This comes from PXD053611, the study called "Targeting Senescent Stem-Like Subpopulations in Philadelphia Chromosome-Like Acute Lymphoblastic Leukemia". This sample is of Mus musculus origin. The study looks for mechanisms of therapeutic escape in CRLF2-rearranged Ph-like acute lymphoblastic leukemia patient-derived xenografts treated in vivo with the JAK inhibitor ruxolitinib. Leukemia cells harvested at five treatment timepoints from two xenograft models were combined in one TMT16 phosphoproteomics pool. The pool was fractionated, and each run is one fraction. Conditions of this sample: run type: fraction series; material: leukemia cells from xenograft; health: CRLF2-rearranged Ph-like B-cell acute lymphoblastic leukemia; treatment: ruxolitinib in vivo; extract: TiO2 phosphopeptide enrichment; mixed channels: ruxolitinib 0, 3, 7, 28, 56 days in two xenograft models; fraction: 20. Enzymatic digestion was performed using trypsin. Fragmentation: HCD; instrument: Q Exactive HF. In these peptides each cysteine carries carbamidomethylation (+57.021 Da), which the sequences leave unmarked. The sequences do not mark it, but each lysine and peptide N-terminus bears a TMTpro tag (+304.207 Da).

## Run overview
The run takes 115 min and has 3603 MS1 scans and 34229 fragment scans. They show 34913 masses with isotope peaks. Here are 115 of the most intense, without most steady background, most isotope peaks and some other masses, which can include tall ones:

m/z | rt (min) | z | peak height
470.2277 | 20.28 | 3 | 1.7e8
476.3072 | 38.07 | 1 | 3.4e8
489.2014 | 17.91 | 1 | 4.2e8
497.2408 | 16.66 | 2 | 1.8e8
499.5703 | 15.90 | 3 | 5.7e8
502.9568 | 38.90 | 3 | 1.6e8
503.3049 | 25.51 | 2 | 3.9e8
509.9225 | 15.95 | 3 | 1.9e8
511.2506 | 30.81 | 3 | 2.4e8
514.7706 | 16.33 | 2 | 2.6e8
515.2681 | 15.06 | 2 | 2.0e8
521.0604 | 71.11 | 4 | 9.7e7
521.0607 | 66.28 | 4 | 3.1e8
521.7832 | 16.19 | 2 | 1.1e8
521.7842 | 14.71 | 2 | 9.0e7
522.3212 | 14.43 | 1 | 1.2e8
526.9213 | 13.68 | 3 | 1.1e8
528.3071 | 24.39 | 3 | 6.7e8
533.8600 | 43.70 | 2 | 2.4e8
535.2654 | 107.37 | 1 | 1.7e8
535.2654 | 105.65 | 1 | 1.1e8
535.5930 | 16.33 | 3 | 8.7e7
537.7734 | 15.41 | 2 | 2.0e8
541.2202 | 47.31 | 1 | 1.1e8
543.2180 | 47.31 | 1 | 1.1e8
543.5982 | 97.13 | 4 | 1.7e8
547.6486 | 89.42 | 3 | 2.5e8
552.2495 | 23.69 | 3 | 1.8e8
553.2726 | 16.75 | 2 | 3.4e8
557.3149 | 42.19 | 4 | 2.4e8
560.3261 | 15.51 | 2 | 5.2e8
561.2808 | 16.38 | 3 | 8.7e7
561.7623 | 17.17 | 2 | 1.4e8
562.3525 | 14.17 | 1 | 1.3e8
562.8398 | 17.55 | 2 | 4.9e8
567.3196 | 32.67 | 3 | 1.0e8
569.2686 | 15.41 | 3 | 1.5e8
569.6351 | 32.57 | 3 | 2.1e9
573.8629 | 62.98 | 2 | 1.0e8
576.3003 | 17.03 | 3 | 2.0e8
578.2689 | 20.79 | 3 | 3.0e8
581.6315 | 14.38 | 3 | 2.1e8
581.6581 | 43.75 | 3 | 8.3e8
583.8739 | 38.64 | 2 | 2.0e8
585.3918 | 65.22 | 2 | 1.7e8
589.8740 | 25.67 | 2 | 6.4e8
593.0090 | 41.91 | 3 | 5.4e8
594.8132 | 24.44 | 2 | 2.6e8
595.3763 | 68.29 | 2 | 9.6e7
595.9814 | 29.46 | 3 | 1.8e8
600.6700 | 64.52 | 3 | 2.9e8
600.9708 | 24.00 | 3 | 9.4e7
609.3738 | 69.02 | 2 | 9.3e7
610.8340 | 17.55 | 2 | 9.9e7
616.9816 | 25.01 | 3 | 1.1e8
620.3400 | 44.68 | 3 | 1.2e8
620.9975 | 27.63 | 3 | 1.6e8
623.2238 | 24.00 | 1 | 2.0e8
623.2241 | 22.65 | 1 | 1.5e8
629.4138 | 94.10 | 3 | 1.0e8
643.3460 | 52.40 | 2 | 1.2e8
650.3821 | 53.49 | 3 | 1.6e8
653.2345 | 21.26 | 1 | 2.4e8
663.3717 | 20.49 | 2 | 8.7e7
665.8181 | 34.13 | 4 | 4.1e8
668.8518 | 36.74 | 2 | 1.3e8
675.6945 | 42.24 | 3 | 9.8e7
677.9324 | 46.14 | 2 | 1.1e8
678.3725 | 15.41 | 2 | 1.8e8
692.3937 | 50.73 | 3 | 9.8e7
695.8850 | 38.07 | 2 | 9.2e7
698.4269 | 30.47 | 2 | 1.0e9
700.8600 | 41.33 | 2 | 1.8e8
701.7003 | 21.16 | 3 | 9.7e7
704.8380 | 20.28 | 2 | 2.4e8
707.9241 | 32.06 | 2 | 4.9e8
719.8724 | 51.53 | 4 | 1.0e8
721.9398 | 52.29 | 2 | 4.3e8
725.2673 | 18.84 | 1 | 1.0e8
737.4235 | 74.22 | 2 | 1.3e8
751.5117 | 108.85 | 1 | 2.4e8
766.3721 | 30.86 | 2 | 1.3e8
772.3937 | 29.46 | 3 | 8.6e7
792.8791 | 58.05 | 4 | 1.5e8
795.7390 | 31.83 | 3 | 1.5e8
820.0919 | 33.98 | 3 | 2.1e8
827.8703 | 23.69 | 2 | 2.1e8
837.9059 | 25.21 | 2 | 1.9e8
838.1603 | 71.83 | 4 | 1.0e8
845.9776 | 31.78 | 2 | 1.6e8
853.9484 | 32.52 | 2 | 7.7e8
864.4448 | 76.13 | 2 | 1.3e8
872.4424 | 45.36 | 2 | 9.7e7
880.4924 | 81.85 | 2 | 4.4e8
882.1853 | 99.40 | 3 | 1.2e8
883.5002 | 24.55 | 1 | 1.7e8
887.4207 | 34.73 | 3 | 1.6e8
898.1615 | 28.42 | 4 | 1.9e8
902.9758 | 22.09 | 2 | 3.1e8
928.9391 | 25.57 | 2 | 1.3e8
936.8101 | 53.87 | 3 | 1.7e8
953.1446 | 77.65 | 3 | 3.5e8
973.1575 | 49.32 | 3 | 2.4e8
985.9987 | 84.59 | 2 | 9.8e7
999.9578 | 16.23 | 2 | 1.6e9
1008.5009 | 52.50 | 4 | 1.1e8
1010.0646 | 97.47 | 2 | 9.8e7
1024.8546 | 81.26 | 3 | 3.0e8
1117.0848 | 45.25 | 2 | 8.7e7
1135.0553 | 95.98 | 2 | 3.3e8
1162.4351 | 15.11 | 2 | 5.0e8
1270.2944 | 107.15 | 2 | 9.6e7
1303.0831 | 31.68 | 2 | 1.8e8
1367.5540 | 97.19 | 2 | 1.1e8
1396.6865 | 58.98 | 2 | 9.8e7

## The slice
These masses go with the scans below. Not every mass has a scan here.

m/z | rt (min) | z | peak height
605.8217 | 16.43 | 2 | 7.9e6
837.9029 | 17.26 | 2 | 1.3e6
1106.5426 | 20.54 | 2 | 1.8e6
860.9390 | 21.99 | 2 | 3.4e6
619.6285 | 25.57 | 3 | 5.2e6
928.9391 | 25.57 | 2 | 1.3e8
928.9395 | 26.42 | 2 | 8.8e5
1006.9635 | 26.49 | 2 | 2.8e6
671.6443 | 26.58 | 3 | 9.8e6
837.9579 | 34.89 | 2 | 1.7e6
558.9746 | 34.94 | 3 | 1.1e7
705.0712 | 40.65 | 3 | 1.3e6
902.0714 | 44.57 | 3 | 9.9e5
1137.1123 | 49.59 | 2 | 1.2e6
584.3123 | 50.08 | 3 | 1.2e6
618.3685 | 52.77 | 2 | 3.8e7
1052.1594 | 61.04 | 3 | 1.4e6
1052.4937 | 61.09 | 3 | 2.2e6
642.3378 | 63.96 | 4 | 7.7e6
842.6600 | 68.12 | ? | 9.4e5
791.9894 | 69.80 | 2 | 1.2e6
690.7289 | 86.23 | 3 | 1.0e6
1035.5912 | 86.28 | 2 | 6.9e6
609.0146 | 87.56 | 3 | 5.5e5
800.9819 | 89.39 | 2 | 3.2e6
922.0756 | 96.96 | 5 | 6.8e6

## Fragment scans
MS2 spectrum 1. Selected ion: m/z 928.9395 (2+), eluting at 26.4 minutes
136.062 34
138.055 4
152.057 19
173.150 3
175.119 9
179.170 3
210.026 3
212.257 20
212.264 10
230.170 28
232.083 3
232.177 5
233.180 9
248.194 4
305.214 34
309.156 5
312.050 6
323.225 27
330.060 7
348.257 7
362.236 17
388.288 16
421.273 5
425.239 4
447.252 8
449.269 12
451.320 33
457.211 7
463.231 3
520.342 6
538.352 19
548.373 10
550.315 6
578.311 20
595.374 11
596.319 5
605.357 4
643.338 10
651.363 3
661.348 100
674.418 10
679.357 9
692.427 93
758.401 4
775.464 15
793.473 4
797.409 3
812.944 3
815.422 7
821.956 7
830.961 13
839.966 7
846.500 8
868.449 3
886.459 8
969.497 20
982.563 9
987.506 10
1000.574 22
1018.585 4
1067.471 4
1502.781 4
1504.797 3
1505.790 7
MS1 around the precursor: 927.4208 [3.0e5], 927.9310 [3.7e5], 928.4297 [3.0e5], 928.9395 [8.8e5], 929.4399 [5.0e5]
Peak annotations:
451.320 y1
538.352 y2
595.374 y3
692.427 y4
362.236 b1
449.269 b2
578.311 b3
520.342 y2-H2O
674.418 y4-H2O
775.464 y5-H3PO4
846.500 y6-H3PO4
1000.574 y8-H3PO4
661.348 b4-H3PO4
758.401 b5-H3PO4
815.422 b6-H3PO4
886.459 b7-H3PO4
1067.471 b8-H3PO4
421.273 a2
550.315 a3
305.214 intact tag
Best match: GSET[Phospho]PGAT[Phospho]PGSK, 99%

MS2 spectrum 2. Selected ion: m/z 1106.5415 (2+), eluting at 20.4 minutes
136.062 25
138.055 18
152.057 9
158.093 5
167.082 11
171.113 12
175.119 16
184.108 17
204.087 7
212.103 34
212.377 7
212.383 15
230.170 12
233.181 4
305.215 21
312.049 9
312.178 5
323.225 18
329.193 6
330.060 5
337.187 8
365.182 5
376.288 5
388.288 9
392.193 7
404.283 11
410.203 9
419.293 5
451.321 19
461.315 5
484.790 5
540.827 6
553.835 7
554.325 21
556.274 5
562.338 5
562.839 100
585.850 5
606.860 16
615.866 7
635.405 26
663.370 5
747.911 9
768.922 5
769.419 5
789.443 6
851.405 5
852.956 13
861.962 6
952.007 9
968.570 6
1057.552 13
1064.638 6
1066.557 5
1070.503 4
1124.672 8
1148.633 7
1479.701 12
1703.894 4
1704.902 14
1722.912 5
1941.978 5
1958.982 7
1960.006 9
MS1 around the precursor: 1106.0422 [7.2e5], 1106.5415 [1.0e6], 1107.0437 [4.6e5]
Peak annotations: no ion series assigned
Best match: unknown

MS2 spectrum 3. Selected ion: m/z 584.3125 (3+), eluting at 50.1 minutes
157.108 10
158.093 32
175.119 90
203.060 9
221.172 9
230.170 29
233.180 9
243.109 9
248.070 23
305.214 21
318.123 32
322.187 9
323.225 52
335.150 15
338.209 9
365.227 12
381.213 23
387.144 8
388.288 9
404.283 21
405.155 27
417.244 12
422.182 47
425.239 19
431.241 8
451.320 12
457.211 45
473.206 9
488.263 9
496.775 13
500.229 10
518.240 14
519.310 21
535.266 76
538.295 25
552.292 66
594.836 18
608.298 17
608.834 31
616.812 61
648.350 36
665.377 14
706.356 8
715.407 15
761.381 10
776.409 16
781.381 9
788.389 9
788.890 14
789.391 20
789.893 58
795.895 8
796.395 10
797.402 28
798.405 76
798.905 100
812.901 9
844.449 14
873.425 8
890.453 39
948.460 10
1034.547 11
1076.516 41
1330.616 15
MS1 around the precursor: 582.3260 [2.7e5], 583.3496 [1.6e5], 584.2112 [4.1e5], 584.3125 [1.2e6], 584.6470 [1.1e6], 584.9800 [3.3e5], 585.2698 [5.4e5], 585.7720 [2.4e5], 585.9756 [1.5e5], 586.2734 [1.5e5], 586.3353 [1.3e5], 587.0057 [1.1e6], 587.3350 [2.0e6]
Peak annotations:
175.119 y1
335.150 y2
422.182 y3
535.266 y4
648.350 y5
776.409 y6
890.453 y7
1076.516 y9
616.812 y10 2+
404.283 b1
519.310 b2
338.209 b3 2+
431.241 b5 2+
488.263 b6 2+
552.292 b7 2+
608.834 b8 2+
665.377 b9 2+
157.108 y1-H2O
158.093 y1-NH3
318.123 y2-NH3
405.155 y3-NH3
518.240 y4-NH3
873.425 y7-NH3
608.298 y10-NH3 2+
1330.616 y11-NH3
715.407 b4-NH3
844.449 b5-NH3
243.109 int NQ
248.070 int SC
305.214 intact tag
Best match: VDRGENQILSCR, 99%

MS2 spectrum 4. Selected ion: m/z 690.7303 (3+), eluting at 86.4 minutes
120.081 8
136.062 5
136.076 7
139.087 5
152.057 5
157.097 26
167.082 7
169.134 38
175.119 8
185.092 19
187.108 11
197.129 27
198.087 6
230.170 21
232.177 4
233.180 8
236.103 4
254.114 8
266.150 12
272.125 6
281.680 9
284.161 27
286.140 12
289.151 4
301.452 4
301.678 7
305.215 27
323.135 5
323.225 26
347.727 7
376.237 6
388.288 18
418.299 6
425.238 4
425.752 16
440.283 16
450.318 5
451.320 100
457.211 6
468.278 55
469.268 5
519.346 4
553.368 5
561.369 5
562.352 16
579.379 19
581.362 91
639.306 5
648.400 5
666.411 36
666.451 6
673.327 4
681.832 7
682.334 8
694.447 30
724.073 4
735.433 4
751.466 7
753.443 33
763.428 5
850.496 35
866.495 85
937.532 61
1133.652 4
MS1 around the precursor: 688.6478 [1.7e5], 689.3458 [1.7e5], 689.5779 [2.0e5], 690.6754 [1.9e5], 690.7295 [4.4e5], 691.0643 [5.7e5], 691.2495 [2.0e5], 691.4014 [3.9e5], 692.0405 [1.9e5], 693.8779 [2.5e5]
Peak annotations:
451.320 y1
579.379 y2
666.411 y3
753.443 y4
850.496 y5
425.752 y5 2+
469.268 y6 2+
468.278 b1
581.362 b2
694.447 b3
751.466 b4
866.495 b5
937.532 b6
1133.652 b8
561.369 y2-H2O
562.352 y2-NH3
281.680 y2-NH3 2+
648.400 y3-H2O
735.433 y4-H2O
440.283 a1
553.368 a2
666.451 a3
157.097 int SP-CO
167.082 int SP-H2O
169.134 int PV-CO
185.092 int SP
187.108 int VS
197.129 int PV
254.114 int SPS-H2O
266.150 int PVS-H2O
272.125 int SPS
284.161 int PVS
286.140 int LGN[Deamidated]
136.076 Imm-Y
305.215 intact tag
Best match: YLLGN[Deamidated]APVSPSSQK, 99%

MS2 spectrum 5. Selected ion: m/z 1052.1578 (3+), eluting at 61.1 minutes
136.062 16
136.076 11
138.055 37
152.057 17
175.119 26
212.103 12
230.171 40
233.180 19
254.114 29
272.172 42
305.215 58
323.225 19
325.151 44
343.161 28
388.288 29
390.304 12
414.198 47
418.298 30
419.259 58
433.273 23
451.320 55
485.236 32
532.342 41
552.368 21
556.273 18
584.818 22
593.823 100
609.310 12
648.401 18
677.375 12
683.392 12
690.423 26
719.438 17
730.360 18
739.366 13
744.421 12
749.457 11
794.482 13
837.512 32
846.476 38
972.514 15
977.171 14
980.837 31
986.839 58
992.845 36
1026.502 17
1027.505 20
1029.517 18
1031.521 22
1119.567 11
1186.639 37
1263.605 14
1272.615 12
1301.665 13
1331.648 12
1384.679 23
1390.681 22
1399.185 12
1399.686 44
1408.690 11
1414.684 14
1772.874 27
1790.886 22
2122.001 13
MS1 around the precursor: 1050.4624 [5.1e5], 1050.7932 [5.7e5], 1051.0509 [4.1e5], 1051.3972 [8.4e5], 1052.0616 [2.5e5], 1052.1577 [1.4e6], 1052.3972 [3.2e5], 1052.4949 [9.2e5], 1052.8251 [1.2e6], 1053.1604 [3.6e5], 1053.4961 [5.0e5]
Peak annotations:
451.320 y1
552.368 y2
837.512 y4
419.259 y4 2+
1186.639 y7
593.823 y7 2+
1301.665 y8
433.273 b1
690.423 b3
584.818 y7-H2O 2+
846.476 b5-H3PO4
1119.567 b8-H3PO4
305.215 intact tag
Best match: QTRSS[Phospho]GSET[Phospho]EQVVDFSDRETK, 35%; QTRS[Phospho]SGSET[Phospho]EQVVDFSDRETK, 15%; QTRSSGS[Phospho]ET[Phospho]EQVVDFSDRETK, 15%; QTRSS[Phospho]GS[Phospho]ETEQVVDFSDRETK, 15%
The peaks do not settle the modification site.

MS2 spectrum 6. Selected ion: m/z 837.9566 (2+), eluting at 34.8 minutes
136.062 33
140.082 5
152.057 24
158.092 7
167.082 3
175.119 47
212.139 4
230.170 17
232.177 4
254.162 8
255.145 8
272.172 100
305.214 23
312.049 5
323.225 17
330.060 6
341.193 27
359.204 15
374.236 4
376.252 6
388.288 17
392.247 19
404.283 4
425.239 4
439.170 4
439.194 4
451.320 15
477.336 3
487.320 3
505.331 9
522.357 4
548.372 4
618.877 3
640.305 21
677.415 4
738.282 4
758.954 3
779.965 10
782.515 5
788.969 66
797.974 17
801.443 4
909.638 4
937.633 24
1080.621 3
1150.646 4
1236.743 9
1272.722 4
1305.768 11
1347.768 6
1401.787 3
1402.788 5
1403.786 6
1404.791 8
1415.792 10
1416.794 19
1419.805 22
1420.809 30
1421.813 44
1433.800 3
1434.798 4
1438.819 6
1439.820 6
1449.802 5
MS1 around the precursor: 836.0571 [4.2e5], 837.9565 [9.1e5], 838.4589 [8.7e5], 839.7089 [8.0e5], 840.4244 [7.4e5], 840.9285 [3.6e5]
Peak annotations:
175.119 y1
272.172 y2
439.170 y3
738.282 y6
392.247 b1
505.331 b2
937.633 b3
1236.743 b6
618.877 b6 2+
158.092 y1-NH3
254.162 y2-H2O
255.145 y2-NH3
341.193 y3-H3PO4
640.305 y6-H3PO4
487.320 b2-H2O
1305.768 b7-H3PO4
477.336 a2
909.638 a3
788.969 prec-H3PO4 2+
305.214 intact tag
Best match: SIKPSDS[Phospho]PR, 85%; SLKPSDS[Phospho]PR, 10%
I/L variants: identical fragment masses.

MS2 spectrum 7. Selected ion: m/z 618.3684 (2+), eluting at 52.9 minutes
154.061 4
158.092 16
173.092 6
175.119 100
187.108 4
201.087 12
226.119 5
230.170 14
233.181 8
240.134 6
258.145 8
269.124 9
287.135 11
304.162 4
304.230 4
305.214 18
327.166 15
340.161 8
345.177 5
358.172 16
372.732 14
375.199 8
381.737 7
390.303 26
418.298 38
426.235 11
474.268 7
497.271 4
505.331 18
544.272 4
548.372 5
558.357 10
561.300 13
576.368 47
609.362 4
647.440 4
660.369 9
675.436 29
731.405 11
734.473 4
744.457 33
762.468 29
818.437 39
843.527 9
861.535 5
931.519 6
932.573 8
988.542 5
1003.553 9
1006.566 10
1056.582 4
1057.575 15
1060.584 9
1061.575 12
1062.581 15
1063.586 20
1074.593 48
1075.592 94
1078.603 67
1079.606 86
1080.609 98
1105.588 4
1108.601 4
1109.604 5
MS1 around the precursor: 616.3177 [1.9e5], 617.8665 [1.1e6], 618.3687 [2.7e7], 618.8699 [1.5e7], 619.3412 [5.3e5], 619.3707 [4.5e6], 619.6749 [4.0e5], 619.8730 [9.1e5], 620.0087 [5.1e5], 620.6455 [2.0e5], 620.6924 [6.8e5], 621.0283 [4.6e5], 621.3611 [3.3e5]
Peak annotations:
175.119 y1
304.162 y2
375.199 y3
474.268 y4
561.300 y5
660.369 y6
731.405 y7
818.437 y8
418.298 b1
505.331 b2
576.368 b3
675.436 b4
762.468 b5
861.535 b6
932.573 b7
158.092 y1-NH3
287.135 y2-NH3
358.172 y3-NH3
544.272 y5-NH3
558.357 b3-H2O
744.457 b5-H2O
843.527 b6-H2O
390.303 a1
548.372 a3
647.440 a4
734.473 a5
609.362 prec-H2O 2+
173.092 int AQ[Deamidated]-CO
187.108 int VS
201.087 int AQ[Deamidated]
240.134 int SAV-H2O
258.145 int SAV
345.177 int SAVS
305.214 intact tag
Best match: ISAVSVAQ[Deamidated]R, 99%

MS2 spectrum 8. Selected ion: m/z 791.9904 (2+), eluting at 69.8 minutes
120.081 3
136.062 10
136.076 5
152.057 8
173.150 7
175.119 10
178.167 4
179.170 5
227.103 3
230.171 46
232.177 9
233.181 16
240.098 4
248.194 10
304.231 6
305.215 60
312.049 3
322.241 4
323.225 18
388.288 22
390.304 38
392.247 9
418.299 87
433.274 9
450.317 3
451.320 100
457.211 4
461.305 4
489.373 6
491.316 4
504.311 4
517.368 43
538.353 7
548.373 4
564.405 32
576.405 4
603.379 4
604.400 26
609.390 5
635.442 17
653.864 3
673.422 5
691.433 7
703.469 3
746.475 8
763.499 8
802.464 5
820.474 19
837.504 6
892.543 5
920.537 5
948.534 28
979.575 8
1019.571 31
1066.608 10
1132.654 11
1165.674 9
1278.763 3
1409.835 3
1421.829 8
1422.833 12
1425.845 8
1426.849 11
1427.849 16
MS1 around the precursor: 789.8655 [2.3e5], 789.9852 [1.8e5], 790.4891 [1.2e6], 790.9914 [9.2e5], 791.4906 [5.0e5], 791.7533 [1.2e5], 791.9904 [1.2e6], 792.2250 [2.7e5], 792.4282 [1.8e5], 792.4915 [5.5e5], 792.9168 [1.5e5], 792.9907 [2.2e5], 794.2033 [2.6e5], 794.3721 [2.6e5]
Peak annotations:
451.320 y1
564.405 y2
635.442 y3
763.499 y4
892.543 y5
979.575 y6
1066.608 y7
1165.674 y8
418.299 b1
517.368 b2
604.400 b3
691.433 b4
820.474 b5
948.534 b6
1019.571 b7
1132.654 b8
746.475 y4-NH3
673.422 b4-H2O
802.464 b5-H2O
390.304 a1
489.373 a2
576.405 a3
920.537 a6
305.215 intact tag
Best match: LVSSEQALK, 99%

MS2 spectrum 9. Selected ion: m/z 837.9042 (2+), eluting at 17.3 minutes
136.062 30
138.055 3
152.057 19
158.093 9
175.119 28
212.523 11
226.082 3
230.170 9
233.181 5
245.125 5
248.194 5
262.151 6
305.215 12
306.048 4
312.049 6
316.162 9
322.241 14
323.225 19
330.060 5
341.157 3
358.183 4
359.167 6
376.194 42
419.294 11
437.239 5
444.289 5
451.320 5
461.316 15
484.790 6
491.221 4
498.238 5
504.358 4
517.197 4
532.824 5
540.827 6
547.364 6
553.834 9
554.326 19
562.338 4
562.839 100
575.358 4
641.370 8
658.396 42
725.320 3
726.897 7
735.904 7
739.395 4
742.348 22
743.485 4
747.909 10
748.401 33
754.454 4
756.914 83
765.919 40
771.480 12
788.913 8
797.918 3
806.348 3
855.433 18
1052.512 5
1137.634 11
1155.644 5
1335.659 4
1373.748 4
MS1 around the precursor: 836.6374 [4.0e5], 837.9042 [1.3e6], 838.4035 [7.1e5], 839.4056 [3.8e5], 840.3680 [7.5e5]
Peak annotations:
175.119 y1
262.151 y2
376.194 y3
491.221 y4
806.348 y7
461.316 b1
575.358 b2
158.093 y1-NH3
245.125 y2-NH3
358.183 y3-H2O
359.167 y3-NH3
742.348 y7-CH4SO
855.433 y8-CH4SO
658.396 b3-H3PO4
771.480 b4-H3PO4
547.364 a2
788.913 prec-H3PO4 2+
305.215 intact tag
Best match: RNT[Phospho]LPAM[Oxidation]DNSR, 99%

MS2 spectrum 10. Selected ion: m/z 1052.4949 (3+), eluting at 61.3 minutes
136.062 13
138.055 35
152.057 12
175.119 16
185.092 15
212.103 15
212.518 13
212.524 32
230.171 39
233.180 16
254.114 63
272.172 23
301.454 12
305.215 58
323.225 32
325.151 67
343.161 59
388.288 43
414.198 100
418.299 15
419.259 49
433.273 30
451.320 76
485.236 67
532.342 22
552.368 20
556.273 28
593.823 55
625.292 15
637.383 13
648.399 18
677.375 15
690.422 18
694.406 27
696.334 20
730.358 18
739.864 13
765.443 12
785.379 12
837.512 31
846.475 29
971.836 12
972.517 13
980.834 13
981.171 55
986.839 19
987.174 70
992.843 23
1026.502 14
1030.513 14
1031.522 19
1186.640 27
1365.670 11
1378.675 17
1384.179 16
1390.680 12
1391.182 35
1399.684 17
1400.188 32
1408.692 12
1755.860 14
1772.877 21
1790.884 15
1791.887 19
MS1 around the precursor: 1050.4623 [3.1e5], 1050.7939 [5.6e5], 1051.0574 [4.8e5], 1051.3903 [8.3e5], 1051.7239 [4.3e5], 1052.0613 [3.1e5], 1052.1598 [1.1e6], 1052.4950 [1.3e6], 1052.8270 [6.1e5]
Peak annotations:
451.320 y1
552.368 y2
837.512 y4
419.259 y4 2+
1186.640 y7
593.823 y7 2+
433.273 b1
690.422 b3
846.475 b5-H3PO4
305.215 intact tag
Best match: QTRSS[Phospho]GS[Phospho]ETEQVVDFSDRETK with an M+1 precursor, 25%; QTRS[Phospho]SGS[Phospho]ETEQVVDFSDRETK with an M+1 precursor, 20%; QTRSS[Phospho]GSET[Phospho]EQVVDFSDRETK with an M+1 precursor, 15%; QTRS[Phospho]SGSET[Phospho]EQVVDFSDRETK with an M+1 precursor, 10%
The peaks do not settle the modification site.

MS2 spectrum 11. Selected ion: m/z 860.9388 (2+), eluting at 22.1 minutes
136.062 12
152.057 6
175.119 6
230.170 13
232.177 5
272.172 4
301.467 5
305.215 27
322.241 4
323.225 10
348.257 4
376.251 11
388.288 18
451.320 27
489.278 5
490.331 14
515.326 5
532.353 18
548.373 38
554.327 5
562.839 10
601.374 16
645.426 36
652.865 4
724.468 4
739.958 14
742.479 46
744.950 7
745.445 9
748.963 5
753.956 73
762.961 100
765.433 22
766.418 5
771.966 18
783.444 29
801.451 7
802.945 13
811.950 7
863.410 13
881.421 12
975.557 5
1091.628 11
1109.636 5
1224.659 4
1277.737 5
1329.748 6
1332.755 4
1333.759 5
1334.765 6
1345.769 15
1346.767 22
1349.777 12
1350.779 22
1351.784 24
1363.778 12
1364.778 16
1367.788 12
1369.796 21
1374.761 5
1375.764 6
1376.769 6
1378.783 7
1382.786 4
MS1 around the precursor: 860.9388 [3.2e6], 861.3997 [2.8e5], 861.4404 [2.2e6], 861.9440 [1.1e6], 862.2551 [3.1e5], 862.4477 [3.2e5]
Peak annotations: no ion series assigned
Best match: no confident match

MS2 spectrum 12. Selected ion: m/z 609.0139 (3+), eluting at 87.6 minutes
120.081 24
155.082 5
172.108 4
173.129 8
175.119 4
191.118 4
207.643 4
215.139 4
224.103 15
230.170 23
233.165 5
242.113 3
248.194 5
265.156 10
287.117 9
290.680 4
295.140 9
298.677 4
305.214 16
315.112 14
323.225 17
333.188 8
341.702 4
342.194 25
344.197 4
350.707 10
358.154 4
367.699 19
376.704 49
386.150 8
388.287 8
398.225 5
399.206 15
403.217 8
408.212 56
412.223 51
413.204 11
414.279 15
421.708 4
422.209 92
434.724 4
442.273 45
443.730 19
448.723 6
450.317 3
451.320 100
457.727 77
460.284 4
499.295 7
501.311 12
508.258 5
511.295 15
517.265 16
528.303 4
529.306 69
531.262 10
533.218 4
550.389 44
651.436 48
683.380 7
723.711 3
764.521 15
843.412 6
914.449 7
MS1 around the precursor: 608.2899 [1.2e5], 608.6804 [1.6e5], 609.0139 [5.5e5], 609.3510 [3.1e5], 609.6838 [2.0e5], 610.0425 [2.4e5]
Peak annotations:
451.320 y1
550.389 y2
651.436 y3
764.521 y4
442.273 b1
529.306 b2
265.156 b2 2+
683.380 b4
342.194 b4 2+
843.412 b5
422.209 b5 2+
914.449 b6
457.727 b6 2+
531.262 b7 2+
511.295 b2-H2O
333.188 b4-H2O 2+
413.204 b5-H2O 2+
448.723 b6-H2O 2+
414.279 a1
501.311 a2
155.082 int PG
215.139 int LT
224.103 int SPG-H2O
242.113 int SPG
315.112 int PGC
386.150 int PGCA
533.218 int PGCAF
120.081 Imm-F
305.214 intact tag
Best match: HSPGCAFLTVK, 99%

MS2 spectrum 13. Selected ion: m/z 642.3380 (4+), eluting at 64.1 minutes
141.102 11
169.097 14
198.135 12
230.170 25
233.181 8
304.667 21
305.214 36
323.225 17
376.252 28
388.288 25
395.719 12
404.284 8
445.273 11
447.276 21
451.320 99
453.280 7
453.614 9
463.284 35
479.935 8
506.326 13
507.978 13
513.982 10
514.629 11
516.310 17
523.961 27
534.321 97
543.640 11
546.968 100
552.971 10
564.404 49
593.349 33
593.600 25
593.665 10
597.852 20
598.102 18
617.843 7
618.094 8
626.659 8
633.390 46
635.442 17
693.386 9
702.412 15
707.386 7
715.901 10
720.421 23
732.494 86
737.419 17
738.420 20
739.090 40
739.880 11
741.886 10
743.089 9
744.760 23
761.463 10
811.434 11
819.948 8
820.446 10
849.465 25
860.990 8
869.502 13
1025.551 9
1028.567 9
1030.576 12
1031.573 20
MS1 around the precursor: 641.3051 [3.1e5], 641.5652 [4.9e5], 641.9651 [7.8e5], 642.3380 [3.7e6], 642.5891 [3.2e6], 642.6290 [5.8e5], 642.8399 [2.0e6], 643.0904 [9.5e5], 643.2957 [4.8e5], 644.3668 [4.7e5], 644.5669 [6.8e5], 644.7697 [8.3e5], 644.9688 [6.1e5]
Peak annotations: no ion series assigned
Best match: no confident match

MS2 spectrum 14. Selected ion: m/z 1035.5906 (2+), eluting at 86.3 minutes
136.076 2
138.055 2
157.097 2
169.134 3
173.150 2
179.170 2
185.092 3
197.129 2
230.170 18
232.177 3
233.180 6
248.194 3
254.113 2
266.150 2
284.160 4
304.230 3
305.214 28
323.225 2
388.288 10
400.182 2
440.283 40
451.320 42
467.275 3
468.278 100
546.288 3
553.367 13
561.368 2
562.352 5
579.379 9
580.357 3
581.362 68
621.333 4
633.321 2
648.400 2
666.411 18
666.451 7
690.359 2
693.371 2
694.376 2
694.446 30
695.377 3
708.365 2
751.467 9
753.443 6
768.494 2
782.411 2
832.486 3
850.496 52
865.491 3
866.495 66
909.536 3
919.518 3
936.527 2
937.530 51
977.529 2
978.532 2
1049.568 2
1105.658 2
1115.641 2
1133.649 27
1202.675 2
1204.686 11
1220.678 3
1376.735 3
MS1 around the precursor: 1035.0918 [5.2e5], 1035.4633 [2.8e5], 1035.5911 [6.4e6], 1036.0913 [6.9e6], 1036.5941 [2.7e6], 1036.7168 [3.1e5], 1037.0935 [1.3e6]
Same neutral mass as scan 4, in a different charge state and at about the same time. Shared peaks include that scan's b5, b6, b8, y1, y2, y3, y4 and y5.
Peak annotations:
451.320 y1
579.379 y2
666.411 y3
753.443 y4
850.496 y5
1204.686 y9
1376.735 y11
468.278 b1
581.362 b2
694.446 b3
751.467 b4
866.495 b5
937.530 b6
1133.649 b8
1220.678 b9
561.368 y2-H2O
562.352 y2-NH3
648.400 y3-H2O
832.486 y5-H2O
919.518 b6-H2O
1115.641 b8-H2O
1202.675 b9-H2O
440.283 a1
553.367 a2
666.451 a3
909.536 a6
1105.658 a8
157.097 int SP-CO
169.134 int PV-CO
185.092 int SP
197.129 int PV
266.150 int PVS-H2O
284.160 int PVS
400.182 int PSSQ
136.076 Imm-Y
305.214 intact tag
Best match: YLLGN[Deamidated]APVSPSSQK, 99%

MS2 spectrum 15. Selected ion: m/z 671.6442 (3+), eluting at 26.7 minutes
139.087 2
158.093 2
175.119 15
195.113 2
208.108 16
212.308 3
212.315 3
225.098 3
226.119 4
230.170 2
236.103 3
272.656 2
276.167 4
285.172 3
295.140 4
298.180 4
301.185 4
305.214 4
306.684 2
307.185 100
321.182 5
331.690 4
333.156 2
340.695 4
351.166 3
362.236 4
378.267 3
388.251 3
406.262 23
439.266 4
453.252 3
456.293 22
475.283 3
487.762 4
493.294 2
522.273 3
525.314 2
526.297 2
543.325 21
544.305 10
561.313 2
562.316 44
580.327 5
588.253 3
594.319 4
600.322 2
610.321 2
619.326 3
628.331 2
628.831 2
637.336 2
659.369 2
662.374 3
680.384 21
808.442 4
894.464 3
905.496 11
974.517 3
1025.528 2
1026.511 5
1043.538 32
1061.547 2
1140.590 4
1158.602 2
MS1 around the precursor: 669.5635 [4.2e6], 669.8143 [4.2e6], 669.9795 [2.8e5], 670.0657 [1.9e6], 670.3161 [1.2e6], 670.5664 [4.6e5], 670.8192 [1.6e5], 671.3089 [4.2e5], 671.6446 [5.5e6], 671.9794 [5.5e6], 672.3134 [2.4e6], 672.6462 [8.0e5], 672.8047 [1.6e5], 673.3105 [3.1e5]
Peak annotations:
175.119 y1
456.293 y4
543.325 y5
680.384 y6
340.695 y6 2+
808.442 y7
905.496 y8
453.252 y8 2+
406.262 b1
493.294 b2
158.093 y1-NH3
439.266 y4-NH3
525.314 y5-H2O
526.297 y5-NH3
662.374 y6-H2O
331.690 y6-H2O 2+
974.517 y9-H3PO4
487.762 y9-H3PO4 2+
1061.547 y10-H3PO4
1158.602 y11-H3PO4
628.331 y12-H3PO4 2+
475.283 b2-H2O
562.316 b3-H3PO4
659.369 b4-H3PO4
378.267 a1
195.113 int PP
225.098 int HS
226.119 int PQ
305.214 intact tag
628.831 y12-H3PO4 2+ isotope
Best match: TSS[Phospho]PPSS[Phospho]PQHSPALR, 98%

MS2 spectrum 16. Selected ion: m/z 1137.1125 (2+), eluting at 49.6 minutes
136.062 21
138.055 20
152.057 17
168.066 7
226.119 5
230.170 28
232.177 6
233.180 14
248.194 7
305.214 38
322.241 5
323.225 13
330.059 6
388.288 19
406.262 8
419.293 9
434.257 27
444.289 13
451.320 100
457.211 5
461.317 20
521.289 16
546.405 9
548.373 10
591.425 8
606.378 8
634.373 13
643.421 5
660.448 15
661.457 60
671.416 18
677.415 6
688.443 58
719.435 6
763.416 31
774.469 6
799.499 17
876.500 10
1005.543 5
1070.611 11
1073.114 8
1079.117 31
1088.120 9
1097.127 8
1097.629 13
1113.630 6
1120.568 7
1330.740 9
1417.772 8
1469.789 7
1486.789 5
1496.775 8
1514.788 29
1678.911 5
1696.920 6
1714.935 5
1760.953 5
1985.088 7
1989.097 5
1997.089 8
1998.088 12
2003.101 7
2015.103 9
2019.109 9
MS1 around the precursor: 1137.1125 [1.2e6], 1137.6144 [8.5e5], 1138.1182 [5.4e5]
Peak annotations:
451.320 y1
661.457 y3
461.317 b1
688.443 b3
1113.630 b8
1714.935 y15-H3PO4
671.416 b3-NH3
1514.788 b13-H3PO4
546.405 a2
660.448 a3
1088.120 prec-H3PO4 2+
305.214 intact tag
Best match: RINPPSSGGTSSS[Phospho]PIK, 55%; RINPPSSGGTS[Phospho]SSPIK, 10%; RINPPSSGGT[Phospho]SSSPIK, 10%; RINPPSSGGTSS[Phospho]SPIK, 5%
The peaks do not settle the modification site.

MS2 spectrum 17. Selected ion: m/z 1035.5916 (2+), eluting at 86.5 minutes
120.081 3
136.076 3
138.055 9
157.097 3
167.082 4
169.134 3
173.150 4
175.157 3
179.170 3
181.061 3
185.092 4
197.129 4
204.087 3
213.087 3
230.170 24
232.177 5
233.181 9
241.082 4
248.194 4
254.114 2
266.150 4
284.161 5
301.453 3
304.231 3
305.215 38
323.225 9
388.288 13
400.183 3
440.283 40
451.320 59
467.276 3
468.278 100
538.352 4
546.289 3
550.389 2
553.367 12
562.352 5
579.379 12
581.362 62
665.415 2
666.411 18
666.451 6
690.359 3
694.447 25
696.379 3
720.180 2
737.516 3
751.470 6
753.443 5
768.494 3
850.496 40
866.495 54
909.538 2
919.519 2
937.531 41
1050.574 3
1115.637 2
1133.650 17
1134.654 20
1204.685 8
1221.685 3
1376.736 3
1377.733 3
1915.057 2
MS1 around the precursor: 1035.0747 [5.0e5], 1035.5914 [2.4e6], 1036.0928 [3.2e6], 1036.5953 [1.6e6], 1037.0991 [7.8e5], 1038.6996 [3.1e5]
Same neutral mass as scan 4, at another charge and at about the same time. The peaks in common include that scan's b5, b6, b8, y1, y2, y3, y4 and y5.
Peak annotations:
451.320 y1
579.379 y2
666.411 y3
753.443 y4
850.496 y5
1204.685 y9
1376.736 y11
468.278 b1
581.362 b2
694.447 b3
751.470 b4
866.495 b5
937.531 b6
1133.650 b8
562.352 y2-NH3
919.519 b6-H2O
1115.637 b8-H2O
440.283 a1
553.367 a2
666.451 a3
909.538 a6
157.097 int SP-CO
167.082 int SP-H2O
169.134 int PV-CO
185.092 int SP
197.129 int PV
266.150 int PVS-H2O
284.161 int PVS
400.183 int PSSQ
136.076 Imm-Y
305.215 intact tag
1134.654 b8 isotope
1377.733 y11 isotope
Best match: YLLGN[Deamidated]APVSPSSQK, 99%

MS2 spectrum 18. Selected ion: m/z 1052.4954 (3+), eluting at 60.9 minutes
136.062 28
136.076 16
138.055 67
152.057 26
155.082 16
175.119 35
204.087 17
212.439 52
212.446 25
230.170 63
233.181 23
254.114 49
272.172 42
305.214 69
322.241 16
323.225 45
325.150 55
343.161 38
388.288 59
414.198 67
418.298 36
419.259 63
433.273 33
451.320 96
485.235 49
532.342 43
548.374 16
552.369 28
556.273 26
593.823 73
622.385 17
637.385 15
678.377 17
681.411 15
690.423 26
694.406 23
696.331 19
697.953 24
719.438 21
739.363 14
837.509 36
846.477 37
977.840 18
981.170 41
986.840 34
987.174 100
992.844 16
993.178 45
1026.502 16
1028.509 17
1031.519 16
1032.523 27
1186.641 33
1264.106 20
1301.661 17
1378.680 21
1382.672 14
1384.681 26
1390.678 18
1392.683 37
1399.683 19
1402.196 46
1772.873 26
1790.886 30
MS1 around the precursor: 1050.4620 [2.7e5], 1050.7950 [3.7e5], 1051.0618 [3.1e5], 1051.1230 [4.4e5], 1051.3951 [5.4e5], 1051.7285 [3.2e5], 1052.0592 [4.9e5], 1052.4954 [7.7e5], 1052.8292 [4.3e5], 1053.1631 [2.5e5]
Peak annotations:
451.320 y1
552.369 y2
681.411 y3
837.509 y4
419.259 y4 2+
1186.641 y7
593.823 y7 2+
1301.661 y8
433.273 b1
690.423 b3
1028.509 y15-H3PO4 2+
846.477 b5-H3PO4
305.214 intact tag
Best match: QTRSS[Phospho]GS[Phospho]ETEQVVDFSDRETK with an M+1 precursor, 30%; QTRSS[Phospho]GSET[Phospho]EQVVDFSDRETK with an M+1 precursor, 20%; QTRS[Phospho]SGS[Phospho]ETEQVVDFSDRETK with an M+1 precursor, 15%; QTRS[Phospho]SGSET[Phospho]EQVVDFSDRETK with an M+1 precursor, 10%
The peaks do not settle the modification site.

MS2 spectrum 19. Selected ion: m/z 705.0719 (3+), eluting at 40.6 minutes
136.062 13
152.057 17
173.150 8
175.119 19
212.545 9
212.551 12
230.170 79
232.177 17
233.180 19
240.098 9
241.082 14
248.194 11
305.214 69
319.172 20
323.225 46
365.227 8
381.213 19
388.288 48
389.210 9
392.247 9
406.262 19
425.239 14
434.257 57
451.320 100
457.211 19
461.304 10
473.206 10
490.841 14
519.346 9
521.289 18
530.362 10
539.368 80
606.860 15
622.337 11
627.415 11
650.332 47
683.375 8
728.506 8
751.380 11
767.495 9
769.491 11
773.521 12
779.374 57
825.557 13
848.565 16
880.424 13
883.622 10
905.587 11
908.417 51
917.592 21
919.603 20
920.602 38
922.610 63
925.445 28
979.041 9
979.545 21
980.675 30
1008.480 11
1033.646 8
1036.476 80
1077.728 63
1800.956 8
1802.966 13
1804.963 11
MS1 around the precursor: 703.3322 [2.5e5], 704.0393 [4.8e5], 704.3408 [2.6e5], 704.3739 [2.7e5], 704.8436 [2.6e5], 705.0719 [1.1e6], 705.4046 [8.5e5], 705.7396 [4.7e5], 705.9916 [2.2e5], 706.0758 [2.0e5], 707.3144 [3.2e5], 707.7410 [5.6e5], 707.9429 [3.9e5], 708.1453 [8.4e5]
Peak annotations:
451.320 y1
883.622 y2
980.675 y3
490.841 y3 2+
1077.728 y4
539.368 y4 2+
434.257 b1
521.289 b2
650.332 b3
779.374 b4
908.417 b5
1036.476 b6
406.262 a1
622.337 a3
751.380 a4
880.424 a5
1008.480 a6
530.362 int PK
627.415 int PPK
305.214 intact tag
Best match: ESEEEQPPKK, 99%

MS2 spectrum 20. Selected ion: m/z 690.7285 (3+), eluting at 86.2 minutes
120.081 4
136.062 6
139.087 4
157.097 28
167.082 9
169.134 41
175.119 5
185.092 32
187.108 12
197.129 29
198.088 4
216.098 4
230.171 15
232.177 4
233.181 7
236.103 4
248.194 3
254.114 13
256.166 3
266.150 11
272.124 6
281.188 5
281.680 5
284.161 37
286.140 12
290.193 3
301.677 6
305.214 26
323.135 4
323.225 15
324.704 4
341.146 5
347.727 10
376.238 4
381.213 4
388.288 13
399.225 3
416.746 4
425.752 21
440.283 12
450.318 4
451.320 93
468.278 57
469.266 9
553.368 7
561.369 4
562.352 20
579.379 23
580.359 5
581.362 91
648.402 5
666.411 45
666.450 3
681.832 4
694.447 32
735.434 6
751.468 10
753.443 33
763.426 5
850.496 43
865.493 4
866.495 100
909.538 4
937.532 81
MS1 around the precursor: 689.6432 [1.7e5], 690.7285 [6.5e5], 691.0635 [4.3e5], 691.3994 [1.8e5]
Same neutral mass as scan 14, in a different charge state and at about the same time. Recurring here: that scan's b4, b5, b6, y1, y2, y3, y4 and y5.
Peak annotations:
451.320 y1
579.379 y2
290.193 y2 2+
666.411 y3
753.443 y4
850.496 y5
425.752 y5 2+
469.266 y6 2+
468.278 b1
581.362 b2
694.447 b3
751.468 b4
866.495 b5
937.532 b6
561.369 y2-H2O
562.352 y2-NH3
281.680 y2-NH3 2+
648.402 y3-H2O
324.704 y3-H2O 2+
735.434 y4-H2O
416.746 y5-H2O 2+
440.283 a1
553.368 a2
666.450 a3
909.538 a6
157.097 int SP-CO
167.082 int SP-H2O
169.134 int PV-CO
185.092 int SP
187.108 int VS
197.129 int PV
198.088 int SQ-H2O
216.098 int SQ
254.114 int SPS-H2O
266.150 int PVS-H2O
272.124 int SPS
284.161 int PVS
286.140 int LGN[Deamidated]
341.146 int GN[Deamidated]AP
381.213 int PVSP
399.225 int LLGN[Deamidated]
305.214 intact tag
Best match: YLLGN[Deamidated]APVSPSSQK, 99%

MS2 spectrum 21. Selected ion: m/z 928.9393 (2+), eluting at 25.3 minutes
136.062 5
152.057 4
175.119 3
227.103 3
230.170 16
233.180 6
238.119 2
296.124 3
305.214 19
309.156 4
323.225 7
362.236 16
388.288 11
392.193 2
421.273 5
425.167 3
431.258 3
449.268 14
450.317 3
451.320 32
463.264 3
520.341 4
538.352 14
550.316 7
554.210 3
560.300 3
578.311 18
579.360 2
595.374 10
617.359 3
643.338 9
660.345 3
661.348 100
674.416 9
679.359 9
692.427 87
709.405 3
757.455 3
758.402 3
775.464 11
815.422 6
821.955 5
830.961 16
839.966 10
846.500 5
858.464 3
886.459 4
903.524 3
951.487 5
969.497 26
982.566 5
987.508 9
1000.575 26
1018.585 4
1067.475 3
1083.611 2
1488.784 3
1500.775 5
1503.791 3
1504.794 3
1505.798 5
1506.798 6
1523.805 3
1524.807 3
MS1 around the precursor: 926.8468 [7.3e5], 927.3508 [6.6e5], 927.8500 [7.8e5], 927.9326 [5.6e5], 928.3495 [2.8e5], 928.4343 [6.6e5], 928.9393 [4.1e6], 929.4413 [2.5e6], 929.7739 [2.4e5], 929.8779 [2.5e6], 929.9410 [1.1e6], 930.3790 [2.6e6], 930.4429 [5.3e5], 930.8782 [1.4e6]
The same precursor as scan 1. Shared peaks include scan 1's b1, b2, b3, y1, y2, y3 and y4.
Peak annotations:
451.320 y1
538.352 y2
595.374 y3
692.427 y4
362.236 b1
449.268 b2
578.311 b3
520.341 y2-H2O
674.416 y4-H2O
775.464 y5-H3PO4
846.500 y6-H3PO4
903.524 y7-H3PO4
1000.575 y8-H3PO4
431.258 b2-H2O
560.300 b3-H2O
661.348 b4-H3PO4
758.402 b5-H3PO4
815.422 b6-H3PO4
886.459 b7-H3PO4
1067.475 b8-H3PO4
421.273 a2
550.316 a3
305.214 intact tag
Best match: GSET[Phospho]PGAT[Phospho]PGSK, 99%

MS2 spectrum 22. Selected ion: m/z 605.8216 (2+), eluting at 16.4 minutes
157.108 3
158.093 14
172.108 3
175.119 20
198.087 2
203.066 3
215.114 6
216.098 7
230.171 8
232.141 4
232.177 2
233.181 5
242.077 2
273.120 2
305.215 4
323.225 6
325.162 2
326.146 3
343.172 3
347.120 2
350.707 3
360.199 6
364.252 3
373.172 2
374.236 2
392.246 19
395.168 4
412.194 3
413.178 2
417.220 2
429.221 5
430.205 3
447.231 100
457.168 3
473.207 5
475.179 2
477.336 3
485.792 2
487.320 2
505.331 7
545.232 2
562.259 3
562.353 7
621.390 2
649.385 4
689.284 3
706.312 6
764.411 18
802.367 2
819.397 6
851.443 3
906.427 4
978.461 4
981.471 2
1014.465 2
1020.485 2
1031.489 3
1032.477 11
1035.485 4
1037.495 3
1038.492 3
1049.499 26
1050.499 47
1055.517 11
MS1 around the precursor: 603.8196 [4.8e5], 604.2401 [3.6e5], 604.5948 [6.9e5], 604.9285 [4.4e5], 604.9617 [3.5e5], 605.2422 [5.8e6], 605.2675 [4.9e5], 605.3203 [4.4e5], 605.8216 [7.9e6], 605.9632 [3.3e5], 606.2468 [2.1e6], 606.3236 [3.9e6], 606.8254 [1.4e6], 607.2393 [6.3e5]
Peak annotations:
175.119 y1
232.141 y2
360.199 y3
447.231 y4
562.259 y5
706.312 y7
819.397 y8
392.246 b1
505.331 b2
562.353 b3
649.385 b4
764.411 b5
851.443 b6
157.108 y1-H2O
158.093 y1-NH3
215.114 y2-NH3
343.172 y3-NH3
429.221 y4-H2O
430.205 y4-NH3
545.232 y5-NH3
273.120 y5-NH3 2+
689.284 y7-NH3
802.367 y8-NH3
487.320 b2-H2O
364.252 a1
477.336 a2
621.390 a4
198.087 int SQ-H2O
203.066 int SD
216.098 int SQ
347.120 int GSDS
373.172 int IGSD
305.215 intact tag
Best match: SIGSDSQGR, 99%

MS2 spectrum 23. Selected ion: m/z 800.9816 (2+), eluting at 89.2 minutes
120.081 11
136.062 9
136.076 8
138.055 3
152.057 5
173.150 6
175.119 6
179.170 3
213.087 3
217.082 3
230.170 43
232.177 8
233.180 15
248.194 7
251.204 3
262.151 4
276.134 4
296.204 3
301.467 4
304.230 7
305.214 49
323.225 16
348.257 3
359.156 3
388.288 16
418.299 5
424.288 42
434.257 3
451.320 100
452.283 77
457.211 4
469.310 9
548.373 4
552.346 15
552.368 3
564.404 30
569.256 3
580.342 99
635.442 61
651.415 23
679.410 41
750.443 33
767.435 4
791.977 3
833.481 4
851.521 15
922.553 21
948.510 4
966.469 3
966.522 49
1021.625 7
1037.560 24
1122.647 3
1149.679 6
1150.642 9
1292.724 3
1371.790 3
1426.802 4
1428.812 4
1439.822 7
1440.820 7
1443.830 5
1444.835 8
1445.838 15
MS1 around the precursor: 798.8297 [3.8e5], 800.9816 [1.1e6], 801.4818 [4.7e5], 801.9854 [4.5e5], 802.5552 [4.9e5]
Peak annotations:
451.320 y1
564.404 y2
635.442 y3
851.521 y5
922.553 y6
1021.625 y7
1149.679 y8
452.283 b1
580.342 b2
679.410 b3
750.443 b4
966.522 b6
1037.560 b7
1150.642 b8
833.481 b5-H2O
948.510 b6-H2O
424.288 a1
552.346 a2
651.415 a3
1122.647 a8
791.977 prec-H2O 2+
217.082 int TD
359.156 int ATDA
120.081 Imm-F
305.214 intact tag
Best match: FQVATDALK, 99%

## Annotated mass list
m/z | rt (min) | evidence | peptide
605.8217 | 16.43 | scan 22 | SIGSDSQGR
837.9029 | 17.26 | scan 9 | RNT[Phospho]LPAM[Oxidation]DNSR
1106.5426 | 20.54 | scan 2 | unknown
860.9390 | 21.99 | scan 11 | unknown
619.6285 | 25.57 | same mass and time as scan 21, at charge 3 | GSET[Phospho]PGAT[Phospho]PGSK
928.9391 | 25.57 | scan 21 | GSET[Phospho]PGAT[Phospho]PGSK
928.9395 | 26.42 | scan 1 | GSET[Phospho]PGAT[Phospho]PGSK
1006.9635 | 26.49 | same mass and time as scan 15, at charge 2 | TSS[Phospho]PPSS[Phospho]PQHSPALR
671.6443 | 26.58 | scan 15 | TSS[Phospho]PPSS[Phospho]PQHSPALR
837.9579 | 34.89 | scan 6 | SIKPSDS[Phospho]PR
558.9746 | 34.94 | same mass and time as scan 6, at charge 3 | SIKPSDS[Phospho]PR
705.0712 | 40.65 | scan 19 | ESEEEQPPKK
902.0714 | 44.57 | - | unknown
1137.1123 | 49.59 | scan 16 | RINPPSSGGTSSS[Phospho]PIK (uncertain)
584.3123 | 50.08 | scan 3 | VDRGENQILSCR
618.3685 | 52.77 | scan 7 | ISAVSVAQ[Deamidated]R
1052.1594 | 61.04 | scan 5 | QTRSS[Phospho]GSET[Phospho]EQVVDFSDRETK (only a guess)
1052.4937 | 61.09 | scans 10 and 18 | QTRSS[Phospho]GS[Phospho]ETEQVVDFSDRETK with an M+1 precursor (only a guess)
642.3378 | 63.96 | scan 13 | unknown
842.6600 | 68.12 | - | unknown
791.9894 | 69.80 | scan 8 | LVSSEQALK
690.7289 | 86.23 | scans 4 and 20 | YLLGN[Deamidated]APVSPSSQK
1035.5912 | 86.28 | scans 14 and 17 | YLLGN[Deamidated]APVSPSSQK
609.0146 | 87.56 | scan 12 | HSPGCAFLTVK
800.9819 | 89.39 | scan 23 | FQVATDALK
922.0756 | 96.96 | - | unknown